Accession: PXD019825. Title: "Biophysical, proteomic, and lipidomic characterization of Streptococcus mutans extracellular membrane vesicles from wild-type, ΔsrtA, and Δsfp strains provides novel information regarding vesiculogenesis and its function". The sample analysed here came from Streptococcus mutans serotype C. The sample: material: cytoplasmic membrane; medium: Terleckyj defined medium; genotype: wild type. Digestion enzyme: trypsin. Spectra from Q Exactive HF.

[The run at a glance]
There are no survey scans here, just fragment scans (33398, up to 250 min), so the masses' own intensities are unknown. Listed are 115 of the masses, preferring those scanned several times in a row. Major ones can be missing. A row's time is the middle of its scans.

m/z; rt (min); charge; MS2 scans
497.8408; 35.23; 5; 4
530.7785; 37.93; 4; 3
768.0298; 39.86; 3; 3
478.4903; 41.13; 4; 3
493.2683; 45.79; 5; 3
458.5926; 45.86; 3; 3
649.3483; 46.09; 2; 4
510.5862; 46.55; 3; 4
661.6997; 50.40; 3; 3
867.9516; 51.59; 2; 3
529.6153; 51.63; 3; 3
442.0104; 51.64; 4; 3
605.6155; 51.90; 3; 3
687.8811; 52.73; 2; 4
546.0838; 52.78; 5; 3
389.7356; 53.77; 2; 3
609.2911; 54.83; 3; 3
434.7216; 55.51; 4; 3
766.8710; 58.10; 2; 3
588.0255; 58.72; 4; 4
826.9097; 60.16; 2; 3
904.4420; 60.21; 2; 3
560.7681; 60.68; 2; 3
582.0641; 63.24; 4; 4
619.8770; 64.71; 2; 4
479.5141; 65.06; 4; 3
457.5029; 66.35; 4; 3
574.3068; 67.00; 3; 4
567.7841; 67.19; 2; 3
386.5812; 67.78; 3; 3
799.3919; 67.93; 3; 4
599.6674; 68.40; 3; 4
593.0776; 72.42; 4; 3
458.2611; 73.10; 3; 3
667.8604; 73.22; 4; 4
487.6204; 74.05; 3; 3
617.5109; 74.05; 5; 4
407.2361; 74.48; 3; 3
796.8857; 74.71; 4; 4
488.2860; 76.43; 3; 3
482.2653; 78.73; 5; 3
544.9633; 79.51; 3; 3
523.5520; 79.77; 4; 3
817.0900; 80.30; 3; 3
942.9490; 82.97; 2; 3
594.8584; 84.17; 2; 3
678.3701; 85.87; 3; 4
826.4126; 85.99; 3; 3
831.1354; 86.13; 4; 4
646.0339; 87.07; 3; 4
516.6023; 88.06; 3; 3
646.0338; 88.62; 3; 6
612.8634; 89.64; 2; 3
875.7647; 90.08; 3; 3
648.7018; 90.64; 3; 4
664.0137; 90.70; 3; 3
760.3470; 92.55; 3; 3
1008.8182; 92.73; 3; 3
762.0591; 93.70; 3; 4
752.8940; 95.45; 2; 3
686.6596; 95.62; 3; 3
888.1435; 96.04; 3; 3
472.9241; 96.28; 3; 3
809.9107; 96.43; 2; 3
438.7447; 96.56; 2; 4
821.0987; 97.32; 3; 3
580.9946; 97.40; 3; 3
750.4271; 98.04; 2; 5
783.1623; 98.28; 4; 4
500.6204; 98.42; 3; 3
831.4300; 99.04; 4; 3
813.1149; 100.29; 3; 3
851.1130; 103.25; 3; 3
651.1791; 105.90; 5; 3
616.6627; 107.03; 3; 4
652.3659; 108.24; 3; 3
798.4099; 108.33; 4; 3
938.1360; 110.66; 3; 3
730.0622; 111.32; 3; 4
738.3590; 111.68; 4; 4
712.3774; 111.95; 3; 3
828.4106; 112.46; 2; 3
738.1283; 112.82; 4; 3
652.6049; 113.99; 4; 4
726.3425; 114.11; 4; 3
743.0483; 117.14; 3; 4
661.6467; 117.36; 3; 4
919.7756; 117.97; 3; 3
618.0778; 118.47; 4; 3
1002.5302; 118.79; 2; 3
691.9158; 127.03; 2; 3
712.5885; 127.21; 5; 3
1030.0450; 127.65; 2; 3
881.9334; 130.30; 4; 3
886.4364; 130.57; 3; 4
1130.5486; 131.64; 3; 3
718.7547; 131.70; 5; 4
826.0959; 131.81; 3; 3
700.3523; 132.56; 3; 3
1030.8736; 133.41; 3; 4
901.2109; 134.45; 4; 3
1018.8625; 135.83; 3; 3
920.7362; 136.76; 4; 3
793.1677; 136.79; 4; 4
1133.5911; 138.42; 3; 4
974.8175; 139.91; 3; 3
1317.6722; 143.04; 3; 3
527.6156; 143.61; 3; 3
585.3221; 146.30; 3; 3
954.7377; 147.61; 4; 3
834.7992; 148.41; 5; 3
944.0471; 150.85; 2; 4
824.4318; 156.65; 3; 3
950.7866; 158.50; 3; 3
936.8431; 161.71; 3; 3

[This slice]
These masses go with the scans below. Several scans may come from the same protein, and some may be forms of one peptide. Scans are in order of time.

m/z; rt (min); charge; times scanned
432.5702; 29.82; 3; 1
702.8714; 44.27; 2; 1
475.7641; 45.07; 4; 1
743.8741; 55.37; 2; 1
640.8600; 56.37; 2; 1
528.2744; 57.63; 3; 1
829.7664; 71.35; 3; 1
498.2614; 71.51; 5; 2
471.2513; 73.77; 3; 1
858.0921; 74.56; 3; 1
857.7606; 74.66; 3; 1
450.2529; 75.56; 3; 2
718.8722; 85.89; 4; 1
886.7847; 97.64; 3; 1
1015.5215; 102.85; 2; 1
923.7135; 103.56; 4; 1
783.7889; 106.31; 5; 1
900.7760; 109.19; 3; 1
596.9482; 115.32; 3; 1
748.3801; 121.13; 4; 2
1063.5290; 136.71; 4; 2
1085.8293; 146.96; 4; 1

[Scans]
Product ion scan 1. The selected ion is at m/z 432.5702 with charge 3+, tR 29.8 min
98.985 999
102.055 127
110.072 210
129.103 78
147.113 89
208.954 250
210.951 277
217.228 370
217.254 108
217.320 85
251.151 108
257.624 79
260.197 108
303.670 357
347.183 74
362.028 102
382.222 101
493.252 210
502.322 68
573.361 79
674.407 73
Suggested sequence: HLNQETAIEIK
How sure: almost certain
Other contenders: none found
Source protein: Asparagine--tRNA ligase (asnS, Q8DTM2)
Fragment assignments: 147.11 y1, 260.20 y2, 502.32 y4, 573.36 y5, 674.41 y6, 251.15 b2, 493.25 b4, 129.10 y1-H2O, 347.18 b3-H2O, 102.06 imm(E), 110.07 imm(H)

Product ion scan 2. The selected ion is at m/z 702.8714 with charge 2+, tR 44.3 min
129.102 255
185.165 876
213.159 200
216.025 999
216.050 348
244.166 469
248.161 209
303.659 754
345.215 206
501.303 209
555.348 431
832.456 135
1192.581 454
Suggested sequence: VIGTSDNYPITPK
How sure: highly likely
Other contenders: none found
Source protein: Asparagine--tRNA ligase (asnS, Q8DTM2)
Fragment assignments: 244.17 y2, 345.22 y3, 555.35 y5, 832.46 y7, 1192.58 y11, 213.16 b2, 129.10 y1-H2O, 185.17 a2

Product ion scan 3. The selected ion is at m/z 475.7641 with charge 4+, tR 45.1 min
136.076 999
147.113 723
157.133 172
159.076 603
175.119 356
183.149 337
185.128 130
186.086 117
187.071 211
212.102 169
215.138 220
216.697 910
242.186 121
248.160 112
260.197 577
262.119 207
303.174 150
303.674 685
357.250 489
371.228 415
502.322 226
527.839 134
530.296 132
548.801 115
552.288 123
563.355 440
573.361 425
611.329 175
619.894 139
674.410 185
Suggested sequence: FNTIKHLNQETAIEIK selected as M+1
How sure: highly likely
Other contenders: none found
Source protein: Asparagine--tRNA ligase (asnS, Q8DTM2)
Fragment assignments: 147.11 y1, 260.20 y2, 502.32 y4, 573.36 y5, 674.41 y6, 262.12 b2, 548.80 b9^2, 242.19 y2-H2O, 371.23 y3-H2O

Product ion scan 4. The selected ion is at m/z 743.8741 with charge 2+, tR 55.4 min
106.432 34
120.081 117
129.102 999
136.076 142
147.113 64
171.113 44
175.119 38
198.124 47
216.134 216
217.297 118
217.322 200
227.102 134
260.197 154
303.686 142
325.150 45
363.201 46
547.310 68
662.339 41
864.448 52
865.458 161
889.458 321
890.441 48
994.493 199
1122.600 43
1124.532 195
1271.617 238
Suggested sequence: SKFGYELDATDLK
How sure: almost certain
Other contenders: none found
Source protein: Asparagine--tRNA ligase (asnS, Q8DTM2)
Fragment assignments: 147.11 y1, 260.20 y2, 547.31 y5, 662.34 y6, 1271.62 y11, 216.13 b2, 363.20 b3, 129.10 y1-H2O, 198.12 b2-H2O, 120.08 imm(F), 136.08 imm(Y)

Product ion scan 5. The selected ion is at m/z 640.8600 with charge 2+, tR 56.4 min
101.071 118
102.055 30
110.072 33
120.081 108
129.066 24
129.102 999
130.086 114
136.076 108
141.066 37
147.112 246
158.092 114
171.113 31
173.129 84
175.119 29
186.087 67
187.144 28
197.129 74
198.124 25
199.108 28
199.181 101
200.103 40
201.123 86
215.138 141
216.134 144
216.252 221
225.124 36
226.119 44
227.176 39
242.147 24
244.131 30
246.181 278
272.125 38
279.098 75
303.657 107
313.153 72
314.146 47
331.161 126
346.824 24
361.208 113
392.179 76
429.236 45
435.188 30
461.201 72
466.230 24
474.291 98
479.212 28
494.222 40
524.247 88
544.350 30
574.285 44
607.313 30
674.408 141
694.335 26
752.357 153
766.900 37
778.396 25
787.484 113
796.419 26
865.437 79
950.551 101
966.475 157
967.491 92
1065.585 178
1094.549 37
Suggested sequence: SKDYISIIDVK
How sure: almost certain
Other contenders: none found
Source protein: Asparagine--tRNA ligase (asnS, Q8DTM2)
Fragment assignments: 147.11 y1, 246.18 y2, 361.21 y3, 474.29 y4, 674.41 y6, 787.48 y7, 950.55 y8, 1065.59 y9, 216.13 b2, 331.16 b3, 494.22 b4, 607.31 b5, 694.34 b6, 129.10 y1-H2O, 130.09 y1-NH3, 198.12 b2-H2O, 199.11 b2-NH3, 313.15 b3-H2O, 466.23 a4, 392.18 internal-DYI, 429.24 internal-SIID, 479.21 internal-DYIS, 136.08 imm(Y)

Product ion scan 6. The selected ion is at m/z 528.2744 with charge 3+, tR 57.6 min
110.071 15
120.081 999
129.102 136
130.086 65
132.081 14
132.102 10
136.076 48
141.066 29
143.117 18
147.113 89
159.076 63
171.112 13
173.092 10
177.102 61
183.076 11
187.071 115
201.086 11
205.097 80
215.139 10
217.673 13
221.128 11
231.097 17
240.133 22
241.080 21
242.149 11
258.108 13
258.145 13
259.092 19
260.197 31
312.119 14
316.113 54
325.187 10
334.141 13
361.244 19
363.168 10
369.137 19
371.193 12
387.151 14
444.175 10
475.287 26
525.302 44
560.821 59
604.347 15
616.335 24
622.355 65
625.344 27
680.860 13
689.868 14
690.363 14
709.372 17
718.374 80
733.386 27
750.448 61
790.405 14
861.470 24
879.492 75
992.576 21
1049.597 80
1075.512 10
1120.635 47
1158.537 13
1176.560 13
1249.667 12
Suggested sequence: FGEEAGLEKFNTIK
How sure: almost certain
Other contenders: none found
Source protein: Asparagine--tRNA ligase (asnS, Q8DTM2)
Fragment assignments: 147.11 y1, 260.20 y2, 361.24 y3, 475.29 y4, 622.36 y5, 750.45 y6, 879.49 y7, 992.58 y8, 1049.60 y9, 525.30 y9^2, 1120.64 y10, 560.82 y10^2, 1249.67 y11, 625.34 y11^2, 689.87 y12^2, 718.37 y13^2, 205.10 b2, 334.14 b3, 129.10 y1-H2O, 130.09 y1-NH3, 604.35 y5-H2O, 616.34 y11-H2O^2, 680.86 y12-H2O^2, 709.37 y13-H2O^2, 177.10 a2, 143.12 internal-GL-CO, 159.08 internal-GE-CO, 171.11 internal-GL, 173.09 internal-EA-CO, 183.08 internal-EA-H2O, 187.07 internal-GE, 201.09 internal-EA, 215.14 internal-TI, 231.10 internal-EE-CO, 240.13 internal-EK-H2O, 241.08 internal-EE-H2O, 242.15 internal-AGL, 258.11 internal-EAG, 258.15 internal-EK, 259.09 internal-EE, 316.11 internal-GEE, 363.17 internal-FNT, 371.19 internal-EAGL, 387.15 internal-GEEA, 120.08 imm(F), 690.36 y12^2 13C

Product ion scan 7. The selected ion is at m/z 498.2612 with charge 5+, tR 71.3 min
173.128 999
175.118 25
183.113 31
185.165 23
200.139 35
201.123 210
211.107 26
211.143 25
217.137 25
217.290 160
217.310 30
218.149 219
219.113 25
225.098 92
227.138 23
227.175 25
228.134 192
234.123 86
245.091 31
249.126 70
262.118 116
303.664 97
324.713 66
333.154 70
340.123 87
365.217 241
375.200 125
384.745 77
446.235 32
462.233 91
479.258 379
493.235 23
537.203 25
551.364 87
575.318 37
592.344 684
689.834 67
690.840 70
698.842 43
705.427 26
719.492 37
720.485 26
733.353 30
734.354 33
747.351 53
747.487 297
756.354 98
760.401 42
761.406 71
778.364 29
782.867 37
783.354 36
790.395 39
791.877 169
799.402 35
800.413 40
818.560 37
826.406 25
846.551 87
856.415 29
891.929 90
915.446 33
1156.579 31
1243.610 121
Suggested sequence: TVDSHSQLDRKESLDAILNFAK
How sure: highly likely
Other contenders: none found
Source protein: Protein translocase subunit SecA (secA, Q8DSF0)
Fragment assignments: 218.15 y2, 365.22 y3, 183.11 y3^2, 479.26 y4, 592.34 y5, 705.43 y6, 201.12 b2, 698.84 b12^2, 856.42 b15^2, 891.93 b16^2, 200.14 y2-H2O, 462.23 y4-NH3, 575.32 y5-NH3, 689.83 b12-H2O^2, 733.35 b13-H2O^2, 173.13 a2, 219.11 internal-FA, 225.10 internal-SH, 227.18 internal-IL, 228.13 internal-LN, 234.12 internal-NF-CO, 262.12 internal-NF, 333.15 internal-NFA, 340.12 internal-DSH, 375.20 internal-LNF, 446.24 internal-LNFA

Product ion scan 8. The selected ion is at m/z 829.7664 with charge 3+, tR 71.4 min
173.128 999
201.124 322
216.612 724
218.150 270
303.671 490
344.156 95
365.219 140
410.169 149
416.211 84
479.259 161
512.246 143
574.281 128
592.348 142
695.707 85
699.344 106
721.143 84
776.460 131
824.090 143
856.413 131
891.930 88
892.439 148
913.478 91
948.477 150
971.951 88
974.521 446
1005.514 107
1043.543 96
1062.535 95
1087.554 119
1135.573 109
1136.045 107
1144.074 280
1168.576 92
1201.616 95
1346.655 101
The same neutral mass as scan 7, in a different charge state and at about the same time. Shared peaks include scan 7's b2, b15^2, b16^2, y2, y3, y4 and y5.
Suggested sequence: TVDSHSQLDRKESLDAILNFAK
How sure: highly likely
Other contenders: none found
Source protein: Protein translocase subunit SecA (secA, Q8DSF0)
Fragment assignments: 218.15 y2, 365.22 y3, 479.26 y4, 592.35 y5, 776.46 y7, 974.52 y17^2, 1144.07 y20^2, 201.12 b2, 856.41 b15^2, 891.93 b16^2, 948.48 b17^2, 1135.57 b20^2, 173.13 a2, 824.09 parent-NH3^3, 892.44 b16^2 13C

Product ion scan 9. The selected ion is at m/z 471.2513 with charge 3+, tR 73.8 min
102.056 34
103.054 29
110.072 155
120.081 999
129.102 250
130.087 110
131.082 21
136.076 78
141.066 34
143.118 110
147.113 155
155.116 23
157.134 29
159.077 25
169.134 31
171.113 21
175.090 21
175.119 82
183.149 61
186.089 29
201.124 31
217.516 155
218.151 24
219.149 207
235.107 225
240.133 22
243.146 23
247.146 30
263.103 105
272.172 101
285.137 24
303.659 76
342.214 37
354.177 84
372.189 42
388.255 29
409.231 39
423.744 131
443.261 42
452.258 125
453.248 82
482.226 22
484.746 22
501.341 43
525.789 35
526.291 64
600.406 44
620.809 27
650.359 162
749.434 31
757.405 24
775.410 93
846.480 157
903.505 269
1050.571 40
Suggested sequence: VFDFGPVFRAEK
How sure: almost certain
Other contenders: none found
Source protein: Asparagine--tRNA ligase (asnS, Q8DTM2)
Fragment assignments: 147.11 y1, 650.36 y5, 749.43 y6, 846.48 y7, 423.74 y7^2, 903.51 y8, 452.26 y8^2, 1050.57 y9, 525.79 y9^2, 247.15 b2, 129.10 y1-H2O, 130.09 y1-NH3, 243.15 y4-H2O^2, 219.15 a2, 235.11 internal-FD-CO, 263.10 internal-FD, 102.06 imm(E), 120.08 imm(F)

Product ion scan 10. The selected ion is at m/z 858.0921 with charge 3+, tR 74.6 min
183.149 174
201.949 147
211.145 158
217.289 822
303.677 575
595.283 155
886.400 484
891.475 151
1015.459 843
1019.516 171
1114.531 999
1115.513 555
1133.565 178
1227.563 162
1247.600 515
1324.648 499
Suggested sequence: SSVGLRGYAQNNPIVEYQSEGFR selected as M+1
How sure: highly likely
Other contenders: none found
Source protein: Protein translocase subunit SecA (secA, Q8DSF0)
Fragment assignments: 595.28 y5, 886.40 y7, 1015.46 y8, 1114.53 y9, 1324.65 y11, 891.48 b9, 1019.52 b10, 1133.57 b11, 1247.60 b12, 183.15 internal-PI-CO, 211.15 internal-PI

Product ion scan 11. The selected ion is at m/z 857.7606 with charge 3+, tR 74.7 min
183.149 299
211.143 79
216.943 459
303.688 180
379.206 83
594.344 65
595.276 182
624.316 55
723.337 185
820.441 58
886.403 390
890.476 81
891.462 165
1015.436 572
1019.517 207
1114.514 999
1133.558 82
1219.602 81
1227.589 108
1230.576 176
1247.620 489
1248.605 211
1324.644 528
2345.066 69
Suggested sequence: SSVGLRGYAQNNPIVEYQSEGFR
How sure: almost certain
Other contenders: none found
Source protein: Protein translocase subunit SecA (secA, Q8DSF0)
Fragment assignments: 379.21 y3, 595.28 y5, 723.34 y6, 886.40 y7, 1015.44 y8, 1114.51 y9, 1227.59 y10, 1324.64 y11, 820.44 b8, 891.46 b9, 1019.52 b10, 1133.56 b11, 1247.62 b12, 624.32 b12^2, 1230.58 b12-NH3, 1219.60 a12, 183.15 internal-PI-CO, 211.14 internal-PI

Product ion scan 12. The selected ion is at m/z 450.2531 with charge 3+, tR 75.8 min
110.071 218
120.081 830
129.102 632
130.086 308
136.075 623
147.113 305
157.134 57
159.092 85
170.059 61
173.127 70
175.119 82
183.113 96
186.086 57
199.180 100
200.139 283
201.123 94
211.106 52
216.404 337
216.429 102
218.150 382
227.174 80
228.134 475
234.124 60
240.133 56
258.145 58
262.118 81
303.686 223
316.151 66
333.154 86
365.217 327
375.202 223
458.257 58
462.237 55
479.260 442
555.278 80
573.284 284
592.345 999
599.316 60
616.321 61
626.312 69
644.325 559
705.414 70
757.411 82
Relative to scan 7, the neutral mass is about 1138.53 Da lighter. Shared peaks include that scan's y2, y3, y3^2, y4 and y5.
Suggested sequence: KESLDAILNFAK
How sure: almost certain
Other contenders: none found
Source protein: Protein translocase subunit SecA (secA, Q8DSF0)
Fragment assignments: 147.11 y1, 218.15 y2, 365.22 y3, 183.11 y3^2, 479.26 y4, 240.13 y4^2, 592.35 y5, 258.15 b2, 458.26 b4, 573.28 b5, 644.33 b6, 757.41 b7, 129.10 y1-H2O, 130.09 y1-NH3, 200.14 y2-H2O, 201.12 y2-NH3, 462.24 y4-NH3, 555.28 b5-H2O, 626.31 b6-H2O, 199.18 internal-IL-CO, 227.17 internal-IL, 228.13 internal-LN, 234.12 internal-NF-CO, 262.12 internal-NF, 316.15 internal-SLD, 333.15 internal-NFA, 375.20 internal-LNF, 120.08 imm(F)

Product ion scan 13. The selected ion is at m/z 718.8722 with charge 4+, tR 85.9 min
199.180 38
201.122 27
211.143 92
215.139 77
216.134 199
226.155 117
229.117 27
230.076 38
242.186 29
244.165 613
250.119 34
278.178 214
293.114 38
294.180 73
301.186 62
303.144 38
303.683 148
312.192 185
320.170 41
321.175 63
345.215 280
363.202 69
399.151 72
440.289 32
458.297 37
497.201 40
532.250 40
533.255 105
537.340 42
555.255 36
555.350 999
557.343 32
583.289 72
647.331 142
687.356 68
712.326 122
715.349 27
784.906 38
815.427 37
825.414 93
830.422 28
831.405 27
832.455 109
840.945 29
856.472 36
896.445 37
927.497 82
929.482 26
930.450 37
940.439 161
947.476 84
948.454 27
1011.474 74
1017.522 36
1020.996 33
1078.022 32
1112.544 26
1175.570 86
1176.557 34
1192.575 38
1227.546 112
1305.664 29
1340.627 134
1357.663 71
Compared with scan 2, the neutral mass is about 1467.73 Da heavier. Shared peaks include scan 2's y2, y3, y5, y7 and y11.
Suggested sequence: SKFGYELDATDLKVIGTSDNYPITPK
How sure: almost certain
Other contenders: none found
Source protein: Asparagine--tRNA ligase (asnS, Q8DTM2)
Fragment assignments: 244.17 y2, 345.22 y3, 458.30 y4, 555.35 y5, 278.18 y5^2, 832.46 y7, 947.48 y8, 1192.58 y11, 1305.66 y12, 216.13 b2, 363.20 b3, 583.29 b5, 712.33 b6, 825.41 b7, 940.44 b8, 1011.47 b9, 1227.55 b11, 1340.63 b12, 840.95 b15^2, 1021.00 b19^2, 1078.02 b20^2, 226.16 y2-H2O, 440.29 y4-H2O, 537.34 y5-H2O, 815.43 y7-NH3, 929.48 y8-H2O, 930.45 y8-NH3, 1175.57 y11-NH3, 201.12 internal-LD-CO, 211.14 internal-PI, 215.14 internal-IT, 229.12 internal-LD, 230.08 internal-DN, 242.19 internal-LK, 293.11 internal-YE, 294.18 internal-PIT-H2O, 312.19 internal-PIT, 497.20 internal-FGYE

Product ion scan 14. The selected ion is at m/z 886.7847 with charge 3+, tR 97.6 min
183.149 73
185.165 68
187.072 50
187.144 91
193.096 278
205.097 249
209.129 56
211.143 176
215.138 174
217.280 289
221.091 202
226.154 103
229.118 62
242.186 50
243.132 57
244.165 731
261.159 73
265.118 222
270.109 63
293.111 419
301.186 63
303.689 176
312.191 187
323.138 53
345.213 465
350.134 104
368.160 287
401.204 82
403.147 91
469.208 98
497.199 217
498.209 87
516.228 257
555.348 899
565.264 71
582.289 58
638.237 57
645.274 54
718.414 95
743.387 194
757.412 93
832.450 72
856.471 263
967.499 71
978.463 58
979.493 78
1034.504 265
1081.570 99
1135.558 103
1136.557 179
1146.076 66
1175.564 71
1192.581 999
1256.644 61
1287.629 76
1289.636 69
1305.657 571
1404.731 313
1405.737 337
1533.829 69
Suggested sequence: FGYELDATDLKVIGTSDNYPITPK selected as M+1
How sure: almost certain
Other contenders: none found
Source protein: Asparagine--tRNA ligase (asnS, Q8DTM2)
Fragment assignments: 244.17 y2, 345.21 y3, 555.35 y5, 718.41 y6, 832.45 y7, 1034.50 y9, 1135.56 y10, 1192.58 y11, 1305.66 y12, 1404.73 y13, 205.10 b2, 368.16 b3, 497.20 b4, 226.15 y2-H2O, 1175.56 y11-NH3, 469.21 a4, 183.15 internal-PI-CO, 187.07 internal-DA, 187.14 internal-IT-CO, 193.10 internal-GY-CO, 211.14 internal-PI, 215.14 internal-IT, 221.09 internal-GY, 229.12 internal-LD, 242.19 internal-LK, 243.13 internal-EL, 265.12 internal-YE-CO, 293.11 internal-YE, 312.19 internal-PIT, 350.13 internal-GYE, 401.20 internal-LDAT, 403.15 internal-DATD, 1136.56 y10 13C, 1405.74 y13 13C

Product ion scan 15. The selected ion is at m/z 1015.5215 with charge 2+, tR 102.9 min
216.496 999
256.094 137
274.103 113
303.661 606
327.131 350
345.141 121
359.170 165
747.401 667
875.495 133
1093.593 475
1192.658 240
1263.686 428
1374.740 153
Suggested sequence: DGTAFFQAVAFKPNFIEK
How sure: highly likely
Other contenders: none found
Source protein: Asparagine--tRNA ligase (asnS, Q8DTM2)
Fragment assignments: 747.40 y6, 875.50 y7, 1093.59 y9, 1192.66 y10, 1263.69 y11, 274.10 b3, 345.14 b4, 1374.74 y12-NH3, 256.09 b3-H2O, 327.13 b4-H2O, 359.17 internal-PNF

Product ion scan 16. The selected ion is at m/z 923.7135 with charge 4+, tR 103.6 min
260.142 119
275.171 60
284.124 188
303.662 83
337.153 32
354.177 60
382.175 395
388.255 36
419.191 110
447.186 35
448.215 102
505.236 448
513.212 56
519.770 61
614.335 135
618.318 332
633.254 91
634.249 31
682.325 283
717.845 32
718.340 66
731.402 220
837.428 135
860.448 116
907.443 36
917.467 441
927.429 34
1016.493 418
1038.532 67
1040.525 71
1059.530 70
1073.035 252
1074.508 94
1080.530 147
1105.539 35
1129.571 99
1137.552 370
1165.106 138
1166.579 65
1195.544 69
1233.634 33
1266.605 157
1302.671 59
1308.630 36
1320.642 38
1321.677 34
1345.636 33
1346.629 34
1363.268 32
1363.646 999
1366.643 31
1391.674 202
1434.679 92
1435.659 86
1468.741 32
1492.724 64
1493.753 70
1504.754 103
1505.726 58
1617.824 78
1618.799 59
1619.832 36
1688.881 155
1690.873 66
Suggested sequence: AFYMKPVPGNPDRVLC[Carbamidomethyl]ADLLAPEGYGEIIGGSER
How sure: almost certain
Other contenders: none found
Source protein: Asparagine--tRNA ligase (asnS, Q8DTM2)
Fragment assignments: 448.22 y4, 505.24 y5, 618.32 y6, 731.40 y7, 860.45 y8, 917.47 y9, 1080.53 y10, 1137.55 y11, 1266.61 y12, 1363.65 y13, 682.33 y13^2, 1434.68 y14, 717.85 y14^2, 382.18 b3, 513.21 b4, 837.43 b7, 1105.54 b10, 1016.49 b18^2, 1073.04 b19^2, 1129.57 b20^2, 1165.11 b21^2, 1345.64 y13-H2O, 1346.63 y13-NH3, 1468.74 y28-H2O^2, 354.18 a3, 260.14 internal-MK, 284.12 internal-PEG, 447.19 internal-PEGY, 633.25 internal-PEGYGE

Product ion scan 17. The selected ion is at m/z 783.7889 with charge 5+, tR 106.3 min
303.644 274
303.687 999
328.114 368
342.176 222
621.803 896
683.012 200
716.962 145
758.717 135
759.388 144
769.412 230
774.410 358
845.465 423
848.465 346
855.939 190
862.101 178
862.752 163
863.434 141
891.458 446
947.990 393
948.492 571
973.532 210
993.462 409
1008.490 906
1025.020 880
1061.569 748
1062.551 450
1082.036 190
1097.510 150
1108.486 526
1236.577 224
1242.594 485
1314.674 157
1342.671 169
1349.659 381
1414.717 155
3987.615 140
Suggested sequence: IKENGLNPDDYAFYLDLRQYGSVPHC[Carbamidomethyl]GFGLGLER selected as M+1
How sure: about even
Other contenders: IKEN[Deamidated]GLNPDDYAFYLDLRQYGSVPHC[Carbamidomethyl]GFGLGLER (less likely)
Source protein: Asparagine--tRNA ligase (asnS, Q8DTM2), if the peptide is right
Fragment assignments (first sequence): 848.47 y8, 1008.49 y9, 1242.59 y11, 621.80 y11^2, 758.72 y20^3, 862.10 y22^3, 769.41 b7, 774.41 y7-NH3, 328.11 internal-PDD

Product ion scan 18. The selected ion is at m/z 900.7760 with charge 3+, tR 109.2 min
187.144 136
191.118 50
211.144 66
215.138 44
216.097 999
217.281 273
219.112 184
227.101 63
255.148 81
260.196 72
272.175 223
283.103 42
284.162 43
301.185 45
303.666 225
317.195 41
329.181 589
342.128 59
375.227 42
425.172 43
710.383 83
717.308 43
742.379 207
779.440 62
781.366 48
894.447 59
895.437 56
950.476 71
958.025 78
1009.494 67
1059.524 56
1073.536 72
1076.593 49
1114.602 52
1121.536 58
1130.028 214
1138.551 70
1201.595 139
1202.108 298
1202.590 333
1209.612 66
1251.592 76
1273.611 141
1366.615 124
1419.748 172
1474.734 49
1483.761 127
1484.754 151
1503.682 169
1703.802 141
Suggested sequence: TNLLPEDTISLHDIEDLNYEDIK
How sure: almost certain
Other contenders: none found
Source protein: Protein translocase subunit SecA (secA, Q8DSF0)
Fragment assignments: 260.20 y2, 375.23 y3, 781.37 y6, 894.45 y7, 1009.49 y8, 1251.59 y10, 1366.62 y11, 1503.68 y12, 1703.80 y14, 1130.03 y19^2, 216.10 b2, 329.18 b3, 950.48 y16-H2O^2, 1121.54 y19-NH3^2, 895.44 b16-NH3^2, 301.19 a3, 187.14 internal-TI-CO, 211.14 internal-LP, 215.14 internal-TI, 227.10 internal-PE, 342.13 internal-PED

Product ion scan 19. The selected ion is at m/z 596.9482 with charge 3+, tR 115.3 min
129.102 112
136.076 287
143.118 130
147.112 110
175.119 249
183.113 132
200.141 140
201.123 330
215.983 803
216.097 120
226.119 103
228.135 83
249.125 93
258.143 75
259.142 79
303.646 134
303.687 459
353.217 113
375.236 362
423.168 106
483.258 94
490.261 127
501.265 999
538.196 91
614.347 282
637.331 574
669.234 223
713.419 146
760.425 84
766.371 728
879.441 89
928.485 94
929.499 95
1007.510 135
Suggested sequence: M[Oxidation]FQDMIGAIEFDVTR
How sure: almost certain
Other contenders: none found
Source protein: Protein translocase subunit SecA (secA, Q8DSF0)
Fragment assignments: 175.12 y1, 375.24 y3, 490.26 y4, 637.33 y5, 766.37 y6, 879.44 y7, 1007.51 y9, 423.17 b3, 538.20 b4, 669.23 b5, 259.14 y2-NH3

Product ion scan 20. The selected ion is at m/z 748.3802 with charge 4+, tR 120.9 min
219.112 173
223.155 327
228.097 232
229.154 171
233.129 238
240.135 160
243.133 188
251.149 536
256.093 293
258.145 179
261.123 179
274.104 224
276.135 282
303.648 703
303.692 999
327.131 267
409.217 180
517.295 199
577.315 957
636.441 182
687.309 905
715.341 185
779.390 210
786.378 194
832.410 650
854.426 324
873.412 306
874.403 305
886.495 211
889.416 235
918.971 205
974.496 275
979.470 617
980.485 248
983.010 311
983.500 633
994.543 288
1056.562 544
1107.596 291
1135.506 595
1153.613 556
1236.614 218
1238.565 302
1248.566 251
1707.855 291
Suggested sequence: DGTAFFQAVAFKPNFIEKFGEEAGLEK
How sure: about even
Other contenders: none found
Source protein: Asparagine--tRNA ligase (asnS, Q8DTM2), if the peptide is right
Fragment assignments: 517.30 y5, 832.41 y8, 979.47 y9, 1236.61 y11, 1707.86 y15, 854.43 y15^2, 274.10 b3, 258.15 y2-H2O, 983.01 y17-H2O^2, 983.50 y17-NH3^2, 256.09 b3-H2O, 327.13 b4-H2O

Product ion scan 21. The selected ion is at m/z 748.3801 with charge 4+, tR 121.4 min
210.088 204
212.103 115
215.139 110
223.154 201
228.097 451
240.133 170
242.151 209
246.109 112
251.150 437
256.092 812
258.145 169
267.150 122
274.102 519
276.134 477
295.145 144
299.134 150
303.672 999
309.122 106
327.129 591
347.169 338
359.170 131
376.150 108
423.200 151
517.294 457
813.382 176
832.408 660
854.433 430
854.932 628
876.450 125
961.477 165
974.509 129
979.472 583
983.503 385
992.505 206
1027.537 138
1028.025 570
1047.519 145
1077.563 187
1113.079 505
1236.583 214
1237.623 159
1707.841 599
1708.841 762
Suggested sequence: DGTAFFQAVAFKPNFIEKFGEEAGLEK
How sure: about even
Other contenders: none found
Source protein: Asparagine--tRNA ligase (asnS, Q8DTM2), if the peptide is right
Fragment assignments: 517.29 y5, 832.41 y8, 979.47 y9, 1707.84 y15, 854.43 y15^2, 1027.54 y18^2, 274.10 b3, 1237.62 b22^2, 258.15 y2-H2O, 961.48 y9-H2O, 983.50 y17-NH3^2, 256.09 b3-H2O, 327.13 b4-H2O, 246.11 a3, 212.10 internal-PN, 242.15 internal-AVA, 267.15 internal-FF-CO, 276.13 internal-FQ, 295.15 internal-FF, 347.17 internal-FQA, 359.17 internal-PNF, 423.20 internal-FFQ, 854.93 y15^2 13C, 1708.84 y15 13C

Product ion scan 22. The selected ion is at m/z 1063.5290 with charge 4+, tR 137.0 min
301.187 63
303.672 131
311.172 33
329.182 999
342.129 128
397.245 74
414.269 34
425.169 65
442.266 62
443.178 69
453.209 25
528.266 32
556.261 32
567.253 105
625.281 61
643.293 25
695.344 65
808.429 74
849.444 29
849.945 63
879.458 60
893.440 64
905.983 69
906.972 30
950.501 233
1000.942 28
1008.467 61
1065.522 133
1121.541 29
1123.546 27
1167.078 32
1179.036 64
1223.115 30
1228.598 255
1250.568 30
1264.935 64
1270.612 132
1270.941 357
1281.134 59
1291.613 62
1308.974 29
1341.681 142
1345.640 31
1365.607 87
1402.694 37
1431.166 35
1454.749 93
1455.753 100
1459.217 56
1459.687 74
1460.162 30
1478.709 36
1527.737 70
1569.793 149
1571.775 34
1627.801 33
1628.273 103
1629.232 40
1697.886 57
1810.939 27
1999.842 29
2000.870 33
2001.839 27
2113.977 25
Suggested sequence: TNLLPEDTISLHDIEDLNYEDIKDLLYDAALKNYDR
How sure: almost certain
Other contenders: none found
Source protein: Protein translocase subunit SecA (secA, Q8DSF0)
Fragment assignments: 453.21 y3, 567.25 y4, 695.34 y5, 808.43 y6, 879.46 y7, 950.50 y8, 1065.52 y9, 1228.60 y10, 1341.68 y11, 1454.75 y12, 1569.79 y13, 1697.89 y14, 849.44 y14^2, 1810.94 y15, 905.98 y15^2, 1223.12 y20^2, 1459.22 y24^2, 1527.74 y25^2, 1627.80 y27^2, 1270.61 y32^3, 329.18 b3, 442.27 b4, 311.17 b3-H2O, 301.19 a3, 414.27 a4, 342.13 internal-PED, 443.18 internal-PEDT, 556.26 internal-PEDTI, 643.29 internal-PEDTIS, 1270.94 y32^3 13C, 1455.75 y12 13C

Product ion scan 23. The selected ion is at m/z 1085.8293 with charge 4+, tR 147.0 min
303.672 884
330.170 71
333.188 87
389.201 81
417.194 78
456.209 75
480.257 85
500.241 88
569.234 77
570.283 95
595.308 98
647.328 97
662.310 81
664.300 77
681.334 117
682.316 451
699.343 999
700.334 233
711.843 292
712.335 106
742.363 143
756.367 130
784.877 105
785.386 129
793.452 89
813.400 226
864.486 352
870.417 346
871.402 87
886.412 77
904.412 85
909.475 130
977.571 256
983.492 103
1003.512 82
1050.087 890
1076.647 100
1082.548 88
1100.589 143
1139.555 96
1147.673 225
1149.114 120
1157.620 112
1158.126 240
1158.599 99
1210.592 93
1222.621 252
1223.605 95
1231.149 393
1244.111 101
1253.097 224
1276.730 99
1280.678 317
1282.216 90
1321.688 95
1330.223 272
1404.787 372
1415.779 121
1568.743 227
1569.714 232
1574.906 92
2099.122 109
Suggested sequence: unassigned

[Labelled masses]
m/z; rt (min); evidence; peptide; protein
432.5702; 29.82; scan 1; HLNQETAIEIK; asnS
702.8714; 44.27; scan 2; VIGTSDNYPITPK; asnS
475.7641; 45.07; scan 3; FNTIKHLNQETAIEIK selected as M+1; asnS
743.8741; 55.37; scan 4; SKFGYELDATDLK; asnS
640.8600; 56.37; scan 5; SKDYISIIDVK; asnS
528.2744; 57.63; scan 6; FGEEAGLEKFNTIK; asnS
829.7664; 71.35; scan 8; TVDSHSQLDRKESLDAILNFAK; secA
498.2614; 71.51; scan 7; TVDSHSQLDRKESLDAILNFAK; secA
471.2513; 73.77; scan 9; VFDFGPVFRAEK; asnS
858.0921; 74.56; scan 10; SSVGLRGYAQNNPIVEYQSEGFR selected as M+1; secA
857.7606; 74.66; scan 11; SSVGLRGYAQNNPIVEYQSEGFR; secA
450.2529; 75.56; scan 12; KESLDAILNFAK; secA
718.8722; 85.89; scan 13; SKFGYELDATDLKVIGTSDNYPITPK; asnS
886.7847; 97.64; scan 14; FGYELDATDLKVIGTSDNYPITPK selected as M+1; asnS
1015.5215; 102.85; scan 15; DGTAFFQAVAFKPNFIEK; asnS
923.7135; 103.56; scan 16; AFYMKPVPGNPDRVLC[Carbamidomethyl]ADLLAPEGYGEIIGGSER; asnS
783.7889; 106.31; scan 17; IKENGLNPDDYAFYLDLRQYGSVPHC[Carbamidomethyl]GFGLGLER selected as M+1 (only a guess); asnS, if the peptide is right
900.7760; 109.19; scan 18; TNLLPEDTISLHDIEDLNYEDIK; secA
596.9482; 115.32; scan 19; M[Oxidation]FQDMIGAIEFDVTR; secA
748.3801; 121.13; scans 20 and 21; DGTAFFQAVAFKPNFIEKFGEEAGLEK (uncertain); asnS, if the peptide is right
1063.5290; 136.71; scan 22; TNLLPEDTISLHDIEDLNYEDIKDLLYDAALKNYDR; secA
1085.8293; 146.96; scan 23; unknown; -

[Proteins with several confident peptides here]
- Scans 1, 2, 3, 4, 5, 6, 9, 13, 14, 15 and 16: 11 peptides of Asparagine--tRNA ligase (asnS, Q8DTM2). These scans cover residues 2-12, 41-83, 92-117, 209-220 and 345-378 of its 448 residues. Scans 17, 20 and 21 may belong here too.
- Scans 7, 8, 10, 11, 12, 18, 19 and 22: 6 peptides of Protein translocase subunit SecA (secA, Q8DSF0). These scans cover residues 641-698 and 737-774 of its 839 residues.